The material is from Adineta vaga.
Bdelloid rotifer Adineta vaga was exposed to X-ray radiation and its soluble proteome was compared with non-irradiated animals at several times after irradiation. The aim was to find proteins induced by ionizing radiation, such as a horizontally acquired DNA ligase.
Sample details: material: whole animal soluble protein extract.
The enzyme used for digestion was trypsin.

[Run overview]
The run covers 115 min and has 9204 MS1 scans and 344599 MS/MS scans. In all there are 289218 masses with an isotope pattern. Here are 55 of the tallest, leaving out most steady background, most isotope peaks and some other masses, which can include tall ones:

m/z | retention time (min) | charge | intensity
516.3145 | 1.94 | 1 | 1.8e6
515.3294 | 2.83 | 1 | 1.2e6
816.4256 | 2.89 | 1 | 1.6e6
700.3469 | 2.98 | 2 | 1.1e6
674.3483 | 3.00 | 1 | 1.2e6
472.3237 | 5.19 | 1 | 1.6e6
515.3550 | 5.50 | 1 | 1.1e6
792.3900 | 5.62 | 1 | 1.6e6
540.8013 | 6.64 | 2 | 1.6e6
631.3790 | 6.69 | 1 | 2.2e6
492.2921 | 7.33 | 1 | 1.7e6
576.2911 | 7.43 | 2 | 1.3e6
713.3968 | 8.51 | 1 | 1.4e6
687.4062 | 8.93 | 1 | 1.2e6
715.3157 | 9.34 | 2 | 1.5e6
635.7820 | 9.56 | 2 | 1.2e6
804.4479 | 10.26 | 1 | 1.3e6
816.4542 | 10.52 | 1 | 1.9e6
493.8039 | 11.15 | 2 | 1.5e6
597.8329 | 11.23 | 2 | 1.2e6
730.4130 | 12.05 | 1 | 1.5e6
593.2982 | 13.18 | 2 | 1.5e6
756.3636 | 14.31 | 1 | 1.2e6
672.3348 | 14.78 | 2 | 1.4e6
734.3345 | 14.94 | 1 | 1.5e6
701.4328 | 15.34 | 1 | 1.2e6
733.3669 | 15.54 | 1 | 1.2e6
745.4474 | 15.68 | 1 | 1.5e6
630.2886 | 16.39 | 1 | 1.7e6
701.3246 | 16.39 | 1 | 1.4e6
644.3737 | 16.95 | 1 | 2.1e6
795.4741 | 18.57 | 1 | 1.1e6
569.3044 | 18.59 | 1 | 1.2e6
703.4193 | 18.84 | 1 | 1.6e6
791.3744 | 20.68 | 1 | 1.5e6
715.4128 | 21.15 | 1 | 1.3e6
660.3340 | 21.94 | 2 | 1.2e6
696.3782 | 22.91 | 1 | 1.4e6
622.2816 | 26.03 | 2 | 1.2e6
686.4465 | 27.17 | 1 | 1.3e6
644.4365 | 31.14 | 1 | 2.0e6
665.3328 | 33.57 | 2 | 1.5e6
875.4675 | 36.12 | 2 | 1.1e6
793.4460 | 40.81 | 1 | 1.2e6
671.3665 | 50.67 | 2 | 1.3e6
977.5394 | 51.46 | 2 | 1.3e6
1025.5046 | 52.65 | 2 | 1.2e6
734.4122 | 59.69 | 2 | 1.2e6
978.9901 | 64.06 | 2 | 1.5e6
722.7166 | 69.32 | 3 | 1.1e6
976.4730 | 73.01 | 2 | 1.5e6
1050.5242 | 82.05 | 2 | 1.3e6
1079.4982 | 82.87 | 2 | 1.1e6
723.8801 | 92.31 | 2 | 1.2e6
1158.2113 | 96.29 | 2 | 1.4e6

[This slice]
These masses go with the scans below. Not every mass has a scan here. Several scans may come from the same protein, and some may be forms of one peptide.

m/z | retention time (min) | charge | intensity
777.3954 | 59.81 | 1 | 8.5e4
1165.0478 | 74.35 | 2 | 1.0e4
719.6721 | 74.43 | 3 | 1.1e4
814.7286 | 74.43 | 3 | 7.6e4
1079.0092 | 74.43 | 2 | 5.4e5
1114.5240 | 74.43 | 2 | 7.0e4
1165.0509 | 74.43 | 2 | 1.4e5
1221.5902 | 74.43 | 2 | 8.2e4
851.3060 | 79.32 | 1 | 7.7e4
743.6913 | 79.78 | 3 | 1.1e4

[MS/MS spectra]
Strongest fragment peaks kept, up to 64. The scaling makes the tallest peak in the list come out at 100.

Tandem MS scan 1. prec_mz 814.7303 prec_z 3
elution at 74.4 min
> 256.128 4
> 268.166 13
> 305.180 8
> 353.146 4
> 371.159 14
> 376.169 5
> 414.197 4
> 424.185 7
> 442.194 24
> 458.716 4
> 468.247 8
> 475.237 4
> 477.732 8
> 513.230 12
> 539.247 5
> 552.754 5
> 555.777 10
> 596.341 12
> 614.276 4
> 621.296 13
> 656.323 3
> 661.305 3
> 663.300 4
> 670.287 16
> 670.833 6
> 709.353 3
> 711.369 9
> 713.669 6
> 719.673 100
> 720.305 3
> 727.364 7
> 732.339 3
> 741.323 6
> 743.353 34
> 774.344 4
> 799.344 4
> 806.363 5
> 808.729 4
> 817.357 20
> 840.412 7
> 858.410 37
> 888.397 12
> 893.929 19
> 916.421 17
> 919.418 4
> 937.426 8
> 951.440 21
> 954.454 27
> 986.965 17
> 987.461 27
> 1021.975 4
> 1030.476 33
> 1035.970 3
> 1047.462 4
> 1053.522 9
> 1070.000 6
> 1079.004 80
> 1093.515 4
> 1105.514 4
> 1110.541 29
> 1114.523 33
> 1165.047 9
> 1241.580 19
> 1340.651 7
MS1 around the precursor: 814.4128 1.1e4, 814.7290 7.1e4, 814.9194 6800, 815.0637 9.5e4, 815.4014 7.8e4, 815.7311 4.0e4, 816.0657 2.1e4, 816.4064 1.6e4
Best match: ITAPSADAPMFVMGVNEDKYTGK - 99%
From: Glyceraldehyde-3-phosphate dehydrogenase (EDS130_LOCUS20354, A0A814G483, Adineta ricciae)
Matched peaks: 719.673 is y20+++; 1079.004 is y20++; 858.410 is y15++; 743.353 is y21+++; 1114.523 is y21++; 1030.476 is y19++; 1110.541 is y10; 987.461 is y18++ iso1; 954.454 is y8; 442.194 is internal-PSADA; 951.440 is y17++; 893.929 is y16++; 1241.580 is y11; 986.965 is y18++; 371.159 is internal-PSAD; 268.166 is b3-H2O; 621.296 is y11++; 596.341 is y5; 555.777 is y10++; 711.369 is y6; 1053.522 is y9; 1165.047 is y22++; 468.247 is y4; 937.426 is y8-NH3; 305.180 is y3; 477.732 is y8++; 840.412 is y7; 1340.651 is y12; 727.364 is b8; 1070.000 is y20-H2O++; 670.833 is y12++; 539.247 is internal-PSADAP; 376.169 is internal-PMF; 475.237 is internal-PMFV; 1093.515 is y10-NH3; 1021.975 is y19-NH3++; 1105.514 is y21-H2O++; 256.128 is internal-APS; 808.729 is precursor-H2O+++; 663.300 is internal-PMFVMG; 656.323 is b7; 709.353 is b8-H2O

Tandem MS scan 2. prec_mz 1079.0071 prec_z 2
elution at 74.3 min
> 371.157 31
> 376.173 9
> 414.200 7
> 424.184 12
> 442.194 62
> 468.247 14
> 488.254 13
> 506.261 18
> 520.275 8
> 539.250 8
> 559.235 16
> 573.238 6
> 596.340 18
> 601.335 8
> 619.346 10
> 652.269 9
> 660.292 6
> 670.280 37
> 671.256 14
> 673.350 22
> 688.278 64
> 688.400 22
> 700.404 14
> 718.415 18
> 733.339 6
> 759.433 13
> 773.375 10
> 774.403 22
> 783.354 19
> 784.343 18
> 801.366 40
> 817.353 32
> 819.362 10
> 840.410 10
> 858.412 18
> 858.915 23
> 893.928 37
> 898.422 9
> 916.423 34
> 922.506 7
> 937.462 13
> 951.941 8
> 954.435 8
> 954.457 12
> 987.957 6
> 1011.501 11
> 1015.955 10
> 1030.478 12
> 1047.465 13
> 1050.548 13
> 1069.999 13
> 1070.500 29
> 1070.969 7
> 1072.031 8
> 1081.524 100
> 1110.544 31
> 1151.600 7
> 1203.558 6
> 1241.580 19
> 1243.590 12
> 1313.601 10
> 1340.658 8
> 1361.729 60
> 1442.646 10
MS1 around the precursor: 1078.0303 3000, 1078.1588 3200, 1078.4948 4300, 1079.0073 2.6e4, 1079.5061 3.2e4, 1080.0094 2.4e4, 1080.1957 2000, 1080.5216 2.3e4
Relative to scan 1, the neutral mass is about 285.17 Da lighter. The two peak together, so the shorter may have broken off the longer in the ion source. The peaks in common include scan 1's y7, y8, y10, y11, y12, y15++, y16++ and y19++. Moved by the same mass: that scan's b7 to 371.157 (b4 here), b8 to 442.194 (b5 here).
Best match: PSADAPMFVMGVNEDKYTGK - 99%
From: Glyceraldehyde-3-phosphate dehydrogenase (EDS130_LOCUS20354, A0A814G483, Adineta ricciae)
Matched peaks: 442.194 is b5; 801.366 is y14-NH3++; 893.928 is y16++; 916.423 is b9; 817.353 is b8; 1110.544 is y10; 371.157 is b4; 1070.500 is precursor-NH3++; 858.915 is y15++ iso1; 1241.580 is y11; 858.412 is y15++; 596.340 is y5; 468.247 is y4; 1047.465 is b10; 1069.999 is precursor-H2O++; 424.184 is b5-H2O; 1030.478 is y19++; 954.457 is y8; 840.410 is y7; 898.422 is b9-H2O; 1340.658 is y12; 539.250 is b6; 414.200 is a5; 1203.558 is b12

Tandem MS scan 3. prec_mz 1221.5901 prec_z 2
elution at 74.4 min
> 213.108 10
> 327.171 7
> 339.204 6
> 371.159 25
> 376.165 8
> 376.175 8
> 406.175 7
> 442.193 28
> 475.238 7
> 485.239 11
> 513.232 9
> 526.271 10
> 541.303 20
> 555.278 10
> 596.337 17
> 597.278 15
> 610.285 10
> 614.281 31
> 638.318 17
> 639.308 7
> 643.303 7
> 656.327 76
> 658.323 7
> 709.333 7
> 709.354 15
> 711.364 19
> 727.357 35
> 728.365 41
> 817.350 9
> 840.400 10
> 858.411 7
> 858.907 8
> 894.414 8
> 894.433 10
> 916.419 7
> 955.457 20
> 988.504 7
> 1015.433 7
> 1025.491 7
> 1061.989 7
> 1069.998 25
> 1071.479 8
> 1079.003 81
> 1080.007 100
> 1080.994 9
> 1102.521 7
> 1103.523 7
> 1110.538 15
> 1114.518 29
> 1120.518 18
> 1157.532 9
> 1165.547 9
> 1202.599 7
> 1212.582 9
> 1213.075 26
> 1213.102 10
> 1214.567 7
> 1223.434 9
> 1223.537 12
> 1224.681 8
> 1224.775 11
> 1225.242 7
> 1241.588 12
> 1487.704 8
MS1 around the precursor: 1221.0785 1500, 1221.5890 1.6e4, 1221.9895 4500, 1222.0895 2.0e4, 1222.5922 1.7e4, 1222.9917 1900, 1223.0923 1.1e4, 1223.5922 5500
The same neutral mass as scan 1, in a different charge state and at about the same time. Recurring here: that scan's y5, y6, y7, y10, y11, y15++, y20++ and y21++.
Best match: ITAPSADAPMFVMGVNEDKYTGK - 99%
From: Glyceraldehyde-3-phosphate dehydrogenase (EDS130_LOCUS20354, A0A814G483, Adineta ricciae)
Matched peaks: 1079.003 is y20++; 656.327 is b7; 727.357 is b8; 1114.518 is y21++; 442.193 is internal-PSADA; 1213.075 is precursor-NH3++; 1069.998 is y20-H2O++; 541.303 is b6; 955.457 is b10; 711.364 is y6; 596.337 is y5; 638.318 is b7-H2O; 1110.538 is y10; 709.354 is b8-H2O; 1241.588 is y11; 840.400 is y7; 1212.582 is precursor-H2O++; 1487.704 is y13; 376.165 is internal-PMF; 858.907 is y15++ iso1; 1103.523 is b11 iso1; 475.238 is internal-PMFV; 858.411 is y15++; 1102.521 is b11

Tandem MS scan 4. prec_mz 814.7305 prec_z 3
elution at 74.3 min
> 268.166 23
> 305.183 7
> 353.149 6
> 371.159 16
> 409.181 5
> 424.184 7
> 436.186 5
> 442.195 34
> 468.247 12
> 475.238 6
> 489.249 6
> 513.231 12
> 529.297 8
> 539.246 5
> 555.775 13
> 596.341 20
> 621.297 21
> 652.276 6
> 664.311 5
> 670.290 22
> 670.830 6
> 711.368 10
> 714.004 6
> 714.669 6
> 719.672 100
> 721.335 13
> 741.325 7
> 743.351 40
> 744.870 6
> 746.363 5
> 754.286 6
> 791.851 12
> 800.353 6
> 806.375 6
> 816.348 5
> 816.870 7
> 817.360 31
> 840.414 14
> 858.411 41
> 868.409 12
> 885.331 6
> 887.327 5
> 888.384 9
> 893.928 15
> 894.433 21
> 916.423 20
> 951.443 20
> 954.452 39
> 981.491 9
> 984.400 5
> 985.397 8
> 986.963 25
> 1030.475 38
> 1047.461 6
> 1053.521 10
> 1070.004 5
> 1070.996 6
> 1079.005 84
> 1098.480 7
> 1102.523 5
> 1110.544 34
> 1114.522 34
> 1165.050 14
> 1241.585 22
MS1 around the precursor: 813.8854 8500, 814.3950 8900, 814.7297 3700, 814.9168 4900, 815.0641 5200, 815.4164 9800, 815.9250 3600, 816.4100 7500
The same precursor as scan 1 and at about the same time. The peaks in common include scan 1's y17++, y18++, y19++, y20++, y20+++, y21++, y21+++ and y22++.
Best match: ITAPSADAPMFVMGVNEDKYTGK - 99%
From: Glyceraldehyde-3-phosphate dehydrogenase (EDS130_LOCUS20354, A0A814G483, Adineta ricciae)
Matched peaks: 719.672 is y20+++; 1079.005 is y20++; 858.411 is y15++; 743.351 is y21+++; 954.452 is y8; 1030.475 is y19++; 1114.522 is y21++; 442.195 is internal-PSADA; 1110.544 is y10; 986.963 is y18++; 268.166 is b3-H2O; 1241.585 is y11; 621.297 is y11++; 894.433 is y16++ iso1; 951.443 is y17++; 596.341 is y5; 371.159 is internal-PSAD; 893.928 is y16++; 840.414 is y7; 1165.050 is y22++; 555.775 is y10++; 468.247 is y4; 1053.521 is y9; 711.368 is y6; 305.183 is y3; 475.238 is internal-PMFV; 670.830 is y12++; 539.246 is internal-PSADAP; 1070.004 is y20-H2O++; 1102.523 is b11

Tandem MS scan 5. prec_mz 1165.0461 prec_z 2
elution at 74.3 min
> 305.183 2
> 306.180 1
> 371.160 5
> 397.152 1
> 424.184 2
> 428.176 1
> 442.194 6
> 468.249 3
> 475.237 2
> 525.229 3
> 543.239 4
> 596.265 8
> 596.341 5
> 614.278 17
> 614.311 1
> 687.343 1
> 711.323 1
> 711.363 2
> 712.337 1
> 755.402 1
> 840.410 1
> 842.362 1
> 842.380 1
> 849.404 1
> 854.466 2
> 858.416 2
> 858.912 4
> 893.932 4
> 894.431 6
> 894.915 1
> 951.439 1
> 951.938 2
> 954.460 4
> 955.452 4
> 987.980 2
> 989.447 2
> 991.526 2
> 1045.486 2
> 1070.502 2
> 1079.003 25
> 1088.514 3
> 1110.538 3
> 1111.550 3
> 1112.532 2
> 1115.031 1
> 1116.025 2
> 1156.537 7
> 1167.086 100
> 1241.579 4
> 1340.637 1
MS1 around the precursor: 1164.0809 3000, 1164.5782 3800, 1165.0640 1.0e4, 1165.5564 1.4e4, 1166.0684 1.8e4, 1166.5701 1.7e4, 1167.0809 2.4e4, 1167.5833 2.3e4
Against scan 3, this peptide measures about 113.09 Da lighter. Recurring here: that scan's y5, y6, y7, y10, y11, y15++ and y20++. Moved by the same mass: that scan's b7 to 543.239 (b6 here), b8 to 614.278 (b7 here), b10 to 842.380 (b9 here), b11 to 989.447 (b10 here).
Best match: TAPSADAPMFVMGVNEDKYTGK - 99%
From: Glyceraldehyde-3-phosphate dehydrogenase (EDS130_LOCUS20354, A0A814G483, Adineta ricciae)
Matched peaks: 1079.003 is y20++; 614.278 is b7; 596.265 is b7-H2O; 1156.537 is precursor-NH3++; 894.431 is y16++ iso1; 442.194 is internal-PSADA; 596.341 is y5; 543.239 is b6; 893.932 is y16++; 954.460 is y8; 858.912 is y15++ iso1; 1241.579 is y11; 1111.550 is y10 iso1; 525.229 is b6-H2O; 468.249 is y4; 1088.514 is b11; 1110.538 is y10; 1070.502 is b11-H2O; 305.183 is y3; 475.237 is internal-PMFV; 858.416 is y15++; 711.363 is y6; 951.938 is y17++ iso1; 989.447 is b10; 842.380 is b9; 1340.637 is y12; 711.323 is b8; 951.439 is y17++; 849.404 is y15-H2O++; 840.410 is y7

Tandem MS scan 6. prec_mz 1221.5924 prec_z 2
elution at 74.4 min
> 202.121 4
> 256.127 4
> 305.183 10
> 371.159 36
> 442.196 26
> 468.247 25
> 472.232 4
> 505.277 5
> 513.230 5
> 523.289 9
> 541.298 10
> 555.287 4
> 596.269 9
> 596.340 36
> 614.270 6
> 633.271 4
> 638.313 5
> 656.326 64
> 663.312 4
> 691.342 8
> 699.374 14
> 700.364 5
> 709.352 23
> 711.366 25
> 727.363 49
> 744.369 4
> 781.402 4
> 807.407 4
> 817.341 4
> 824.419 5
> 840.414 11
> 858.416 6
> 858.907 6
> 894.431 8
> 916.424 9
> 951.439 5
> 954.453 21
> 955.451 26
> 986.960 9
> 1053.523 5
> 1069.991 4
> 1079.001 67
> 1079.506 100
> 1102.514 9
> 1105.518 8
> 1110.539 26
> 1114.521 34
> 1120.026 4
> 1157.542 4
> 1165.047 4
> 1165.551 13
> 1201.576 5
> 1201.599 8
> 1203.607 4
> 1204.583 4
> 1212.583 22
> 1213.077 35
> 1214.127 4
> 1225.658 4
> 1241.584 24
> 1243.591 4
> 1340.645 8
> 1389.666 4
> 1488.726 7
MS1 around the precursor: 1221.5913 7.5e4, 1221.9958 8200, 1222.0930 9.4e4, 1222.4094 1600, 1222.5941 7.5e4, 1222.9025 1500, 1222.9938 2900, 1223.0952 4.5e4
The same neutral mass as scan 4, in a different charge state and at about the same time. Recurring here: scan 4's y10, y11, y15++, y17++, y18++, y20++, y21++ and y22++.
Best match: ITAPSADAPMFVMGVNEDKYTGK - 99%
From: Glyceraldehyde-3-phosphate dehydrogenase (EDS130_LOCUS20354, A0A814G483, Adineta ricciae)
Matched peaks: 1079.506 is y20++ iso1; 1079.001 is y20++; 656.326 is b7; 727.363 is b8; 371.159 is internal-PSAD; 596.340 is y5; 1213.077 is precursor-NH3++; 1114.521 is y21++; 1110.539 is y10; 955.451 is b10; 442.196 is internal-PSADA; 468.247 is y4; 711.366 is y6; 1241.584 is y11; 709.352 is b8-H2O; 1212.583 is precursor-H2O++; 954.453 is y8; 840.414 is y7; 305.183 is y3; 541.298 is b6; 986.960 is y18++; 523.289 is b6-H2O; 1102.514 is b11; 1105.518 is y21-H2O++; 1340.645 is y12; 1201.599 is b12; 1488.726 is b15; 858.416 is y15++; 1053.523 is y9; 824.419 is b9; 638.313 is b7-H2O; 951.439 is y17++; 1120.026 is b21++; 1165.047 is y22++; 1069.991 is y20-H2O++; 744.369 is y13++; 1389.666 is b14

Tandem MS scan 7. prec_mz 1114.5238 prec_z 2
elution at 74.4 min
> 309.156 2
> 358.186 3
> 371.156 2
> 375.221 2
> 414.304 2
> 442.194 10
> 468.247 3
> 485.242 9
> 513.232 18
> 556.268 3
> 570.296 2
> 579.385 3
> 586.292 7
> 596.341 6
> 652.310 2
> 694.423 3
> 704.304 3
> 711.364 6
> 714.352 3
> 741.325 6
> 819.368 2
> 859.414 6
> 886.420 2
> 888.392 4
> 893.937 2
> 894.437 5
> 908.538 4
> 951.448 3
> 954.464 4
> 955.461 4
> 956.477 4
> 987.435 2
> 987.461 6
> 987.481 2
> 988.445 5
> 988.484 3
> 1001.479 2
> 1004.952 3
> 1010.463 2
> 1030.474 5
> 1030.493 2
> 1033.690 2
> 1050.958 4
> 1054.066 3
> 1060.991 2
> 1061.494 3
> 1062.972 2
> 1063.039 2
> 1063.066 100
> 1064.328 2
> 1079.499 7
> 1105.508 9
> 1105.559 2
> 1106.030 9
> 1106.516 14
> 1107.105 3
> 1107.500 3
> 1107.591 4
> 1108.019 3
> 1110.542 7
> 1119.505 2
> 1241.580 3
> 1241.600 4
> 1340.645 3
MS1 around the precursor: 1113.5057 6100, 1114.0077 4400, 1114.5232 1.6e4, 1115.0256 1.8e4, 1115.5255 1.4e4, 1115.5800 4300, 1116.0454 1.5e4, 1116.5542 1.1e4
Relative to scan 2, this peptide measures about 71.03 Da heavier. The two peak together, so the shorter may have broken off the longer in the ion source. Recurring here: that scan's y4, y5, y8, y10, y11, y12, y16++ and y19++. Moved by the same mass: scan 2's b4 to 442.194 (b5 here), b5 to 513.232 (b6 here), b8 to 888.392 (b9 here), b9 to 987.461 (b10 here).
Best match: APSADAPMFVMGVNEDKYTGK - 99%
From: Glyceraldehyde-3-phosphate dehydrogenase (EDS130_LOCUS20354, A0A814G483, Adineta ricciae)
Matched peaks: 513.232 is b6; 442.194 is b5; 1105.508 is precursor-H2O++; 1110.542 is y10; 596.341 is y5; 987.461 is b10; 741.325 is b8; 711.364 is y6; 1030.474 is y19++; 894.437 is y16++ iso1; 888.392 is b9; 954.464 is y8; 468.247 is y4; 951.448 is y17++; 1241.580 is y11; 1340.645 is y12; 309.156 is b4-H2O; 893.937 is y16++; 371.156 is internal-PSAD

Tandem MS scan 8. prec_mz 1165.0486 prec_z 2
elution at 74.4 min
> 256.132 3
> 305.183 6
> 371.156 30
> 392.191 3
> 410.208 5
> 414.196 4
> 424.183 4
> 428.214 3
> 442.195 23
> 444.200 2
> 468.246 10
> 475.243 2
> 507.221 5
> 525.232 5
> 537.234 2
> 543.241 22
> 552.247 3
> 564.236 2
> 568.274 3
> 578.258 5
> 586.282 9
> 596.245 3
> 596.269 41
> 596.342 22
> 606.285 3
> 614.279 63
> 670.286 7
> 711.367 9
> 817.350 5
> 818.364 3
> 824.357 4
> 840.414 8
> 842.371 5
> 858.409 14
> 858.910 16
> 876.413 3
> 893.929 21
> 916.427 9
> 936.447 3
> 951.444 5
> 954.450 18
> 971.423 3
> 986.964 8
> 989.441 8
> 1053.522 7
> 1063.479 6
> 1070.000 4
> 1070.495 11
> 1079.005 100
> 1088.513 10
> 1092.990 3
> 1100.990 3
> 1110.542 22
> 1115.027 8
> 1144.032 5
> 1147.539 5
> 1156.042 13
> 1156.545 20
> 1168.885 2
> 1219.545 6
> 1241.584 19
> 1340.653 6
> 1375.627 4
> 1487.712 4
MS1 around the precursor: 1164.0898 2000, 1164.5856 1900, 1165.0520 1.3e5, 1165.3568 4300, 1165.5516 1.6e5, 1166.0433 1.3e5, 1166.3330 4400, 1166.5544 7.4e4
Same precursor as scan 5 and at about the same time. Recurring here: scan 5's y8, y10, y11, y12, y15++, y16++, y17++ and y20++.
Best match: TAPSADAPMFVMGVNEDKYTGK - 99%
From: Glyceraldehyde-3-phosphate dehydrogenase (EDS130_LOCUS20354, A0A814G483, Adineta ricciae)
Matched peaks: 1079.005 is y20++; 614.279 is b7; 596.269 is b7-H2O; 371.156 is internal-PSAD; 442.195 is internal-PSADA; 543.241 is b6; 596.342 is y5; 1110.542 is y10; 893.929 is y16++; 1156.545 is precursor-H2O++ iso1; 1241.584 is y11; 954.450 is y8; 858.910 is y15++ iso1; 858.409 is y15++; 1156.042 is precursor-H2O++; 1070.495 is b11-H2O; 1088.513 is b11; 468.246 is y4; 711.367 is y6; 586.282 is a7; 989.441 is b10; 986.964 is y18++; 840.414 is y7; 1053.522 is y9; 1340.653 is y12; 1219.545 is b12; 1063.479 is b20++; 305.183 is y3; 951.444 is y17++; 525.232 is b6-H2O; 842.371 is b9; 410.208 is b5-H2O; 824.357 is b9-H2O; 1070.000 is y20-H2O++; 1487.712 is y13; 1375.627 is b14; 971.423 is b10-H2O; 428.214 is b5; 256.132 is internal-APS; 936.447 is y8-H2O

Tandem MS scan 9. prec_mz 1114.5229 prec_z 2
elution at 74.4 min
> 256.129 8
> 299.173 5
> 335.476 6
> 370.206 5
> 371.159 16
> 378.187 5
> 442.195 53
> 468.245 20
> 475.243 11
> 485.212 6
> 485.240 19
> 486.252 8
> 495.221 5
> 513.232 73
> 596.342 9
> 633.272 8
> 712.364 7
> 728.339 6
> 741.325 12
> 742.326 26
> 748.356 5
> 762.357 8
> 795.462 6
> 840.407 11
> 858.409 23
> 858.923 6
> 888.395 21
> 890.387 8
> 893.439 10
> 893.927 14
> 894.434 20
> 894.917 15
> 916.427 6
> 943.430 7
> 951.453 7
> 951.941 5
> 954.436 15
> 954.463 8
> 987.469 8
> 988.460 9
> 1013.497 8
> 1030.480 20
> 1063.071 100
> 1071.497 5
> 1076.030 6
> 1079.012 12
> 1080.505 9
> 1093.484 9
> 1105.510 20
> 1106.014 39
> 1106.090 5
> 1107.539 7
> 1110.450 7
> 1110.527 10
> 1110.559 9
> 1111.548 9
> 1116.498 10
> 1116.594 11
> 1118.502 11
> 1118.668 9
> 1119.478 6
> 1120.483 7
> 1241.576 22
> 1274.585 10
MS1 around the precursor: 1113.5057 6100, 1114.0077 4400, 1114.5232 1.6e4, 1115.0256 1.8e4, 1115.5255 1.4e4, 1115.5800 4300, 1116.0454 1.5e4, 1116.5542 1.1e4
The same precursor as scan 7 and at about the same time. The peaks in common include scan 7's y4, y5, y8, y10, y11, y16++, y17++ and y19++.
Best match: APSADAPMFVMGVNEDKYTGK - 99%
From: Glyceraldehyde-3-phosphate dehydrogenase (EDS130_LOCUS20354, A0A814G483, Adineta ricciae)
Matched peaks: 513.232 is b6; 442.195 is b5; 1106.014 is precursor-NH3++; 858.409 is y15++; 1241.576 is y11; 888.395 is b9; 1030.480 is y19++; 894.434 is y16++ iso1; 1105.510 is precursor-H2O++; 468.245 is y4; 485.240 is a6; 371.159 is internal-PSAD; 893.927 is y16++; 1079.012 is y20++; 741.325 is b8; 1118.502 is b11; 840.407 is y7; 1110.527 is y10; 1274.585 is b13; 596.342 is y5; 954.463 is y8; 987.469 is b10; 256.129 is b3; 951.453 is y17++; 495.221 is b6-H2O; 378.187 is internal-MFV

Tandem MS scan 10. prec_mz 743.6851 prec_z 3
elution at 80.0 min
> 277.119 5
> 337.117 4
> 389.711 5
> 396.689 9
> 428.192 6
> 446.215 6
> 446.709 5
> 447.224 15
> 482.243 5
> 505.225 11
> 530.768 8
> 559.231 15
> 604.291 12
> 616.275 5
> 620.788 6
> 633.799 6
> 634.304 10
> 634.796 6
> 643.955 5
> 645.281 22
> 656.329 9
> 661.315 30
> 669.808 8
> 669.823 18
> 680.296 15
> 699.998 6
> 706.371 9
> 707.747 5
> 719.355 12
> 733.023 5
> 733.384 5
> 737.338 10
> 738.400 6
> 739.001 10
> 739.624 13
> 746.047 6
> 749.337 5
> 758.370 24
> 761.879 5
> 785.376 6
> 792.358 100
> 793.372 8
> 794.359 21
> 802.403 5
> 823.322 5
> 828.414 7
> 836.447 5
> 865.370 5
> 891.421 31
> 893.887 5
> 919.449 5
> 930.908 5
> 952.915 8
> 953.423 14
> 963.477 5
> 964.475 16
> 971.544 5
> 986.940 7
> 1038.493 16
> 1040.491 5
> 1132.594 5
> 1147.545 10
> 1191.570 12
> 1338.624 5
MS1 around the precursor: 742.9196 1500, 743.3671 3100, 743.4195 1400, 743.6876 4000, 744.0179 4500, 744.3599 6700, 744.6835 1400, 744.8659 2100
Best match: VVITAPSADAPMFVMGVNEDK and a potassium ion in place of a proton (+37.956 Da), position not fixed by the fragments - 40%
From: Glyceraldehyde-3-phosphate dehydrogenase (EDS130_LOCUS20354, A0A814G483, Adineta ricciae), if the peptide is right
Matched peaks: 792.358 is y7; 891.421 is y8; 661.315 is y6; 1038.493 is y9; 1191.570 is b12; 604.291 is y5; 505.225 is y4; 396.689 is y7++; 446.215 is y8++; 633.799 is y11++; 1338.624 is b13

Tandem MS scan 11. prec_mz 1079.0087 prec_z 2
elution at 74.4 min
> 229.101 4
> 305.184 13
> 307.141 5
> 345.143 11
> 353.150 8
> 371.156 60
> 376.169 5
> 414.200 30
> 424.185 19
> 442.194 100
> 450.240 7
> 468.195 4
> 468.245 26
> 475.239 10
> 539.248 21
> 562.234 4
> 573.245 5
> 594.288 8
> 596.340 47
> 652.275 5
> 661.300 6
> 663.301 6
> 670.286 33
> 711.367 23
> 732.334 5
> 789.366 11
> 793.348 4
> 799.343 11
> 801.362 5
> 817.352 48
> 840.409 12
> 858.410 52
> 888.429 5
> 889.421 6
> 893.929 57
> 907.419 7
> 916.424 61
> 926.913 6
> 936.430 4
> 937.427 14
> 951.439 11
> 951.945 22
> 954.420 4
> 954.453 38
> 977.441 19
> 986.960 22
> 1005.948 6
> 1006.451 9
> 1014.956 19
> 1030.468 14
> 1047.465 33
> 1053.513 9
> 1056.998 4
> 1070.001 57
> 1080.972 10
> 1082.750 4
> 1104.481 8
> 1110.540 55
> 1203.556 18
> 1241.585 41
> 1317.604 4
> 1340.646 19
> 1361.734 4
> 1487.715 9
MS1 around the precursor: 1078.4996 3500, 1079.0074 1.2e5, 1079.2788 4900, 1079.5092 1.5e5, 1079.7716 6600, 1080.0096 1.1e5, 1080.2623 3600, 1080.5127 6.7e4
Same precursor as scan 2 and at about the same time. The peaks in common include scan 2's y7, y8, y10, y11, y12, y15++, y16++ and y19++.
Best match: PSADAPMFVMGVNEDKYTGK - 99%
From: Glyceraldehyde-3-phosphate dehydrogenase (EDS130_LOCUS20354, A0A814G483, Adineta ricciae)
Matched peaks: 442.194 is b5; 916.424 is b9; 371.156 is b4; 1070.001 is precursor-H2O++; 893.929 is y16++; 1110.540 is y10; 858.410 is y15++; 817.352 is b8; 596.340 is y5; 1241.585 is y11; 954.453 is y8; 670.286 is b7; 1047.465 is b10; 414.200 is a5; 468.245 is y4; 711.367 is y6; 951.945 is y17++ iso1; 986.960 is y18++; 539.248 is b6; 424.185 is b5-H2O; 1340.646 is y12; 977.441 is b18++; 1203.556 is b12; 1030.468 is y19++; 937.427 is y8-NH3; 305.184 is y3; 840.409 is y7; 951.439 is y17++; 345.143 is internal-SADA; 799.343 is b8-H2O; 475.239 is internal-PMFV; 1053.513 is y9; 1487.715 is y13; 1006.451 is b19++ iso1; 353.150 is b4-H2O; 1104.481 is b11; 450.240 is y4-H2O; 926.913 is b17++; 1005.948 is b19++; 663.301 is internal-PMFVMG; 801.362 is y14-NH3++; 888.429 is a9; 652.275 is b7-H2O; 376.169 is internal-PMF; 229.101 is internal-PM; 1317.604 is b13; 936.430 is y8-H2O

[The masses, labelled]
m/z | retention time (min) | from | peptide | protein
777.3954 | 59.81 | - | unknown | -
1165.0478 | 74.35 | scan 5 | TAPSADAPMFVMGVNEDKYTGK | Glyceraldehyde-3-phosphate dehydrogenase (A0A814G483)
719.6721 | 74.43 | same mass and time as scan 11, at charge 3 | PSADAPMFVMGVNEDKYTGK | Glyceraldehyde-3-phosphate dehydrogenase (A0A814G483)
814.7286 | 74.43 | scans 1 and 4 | ITAPSADAPMFVMGVNEDKYTGK | Glyceraldehyde-3-phosphate dehydrogenase (A0A814G483)
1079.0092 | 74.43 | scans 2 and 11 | PSADAPMFVMGVNEDKYTGK | Glyceraldehyde-3-phosphate dehydrogenase (A0A814G483)
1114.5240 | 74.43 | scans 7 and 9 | APSADAPMFVMGVNEDKYTGK | Glyceraldehyde-3-phosphate dehydrogenase (A0A814G483)
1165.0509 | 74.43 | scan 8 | TAPSADAPMFVMGVNEDKYTGK | Glyceraldehyde-3-phosphate dehydrogenase (A0A814G483)
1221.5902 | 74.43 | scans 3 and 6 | ITAPSADAPMFVMGVNEDKYTGK | Glyceraldehyde-3-phosphate dehydrogenase (A0A814G483)
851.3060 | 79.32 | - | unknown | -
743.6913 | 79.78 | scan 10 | VVITAPSADAPMFVMGVNEDK + a potassium ion in place of a proton (+37.956 Da) (site open) (only a guess) | Glyceraldehyde-3-phosphate dehydrogenase (A0A814G483), if the peptide is right

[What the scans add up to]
- Scans 1, 2, 3, 4, 5, 6, 7, 8, 9 and 11: 4 peptides of Glyceraldehyde-3-phosphate dehydrogenase (EDS130_LOCUS20354, A0A814G483, Adineta ricciae). These scans cover residues 122-144 of its 339 residues. Scan 10 may belong here too.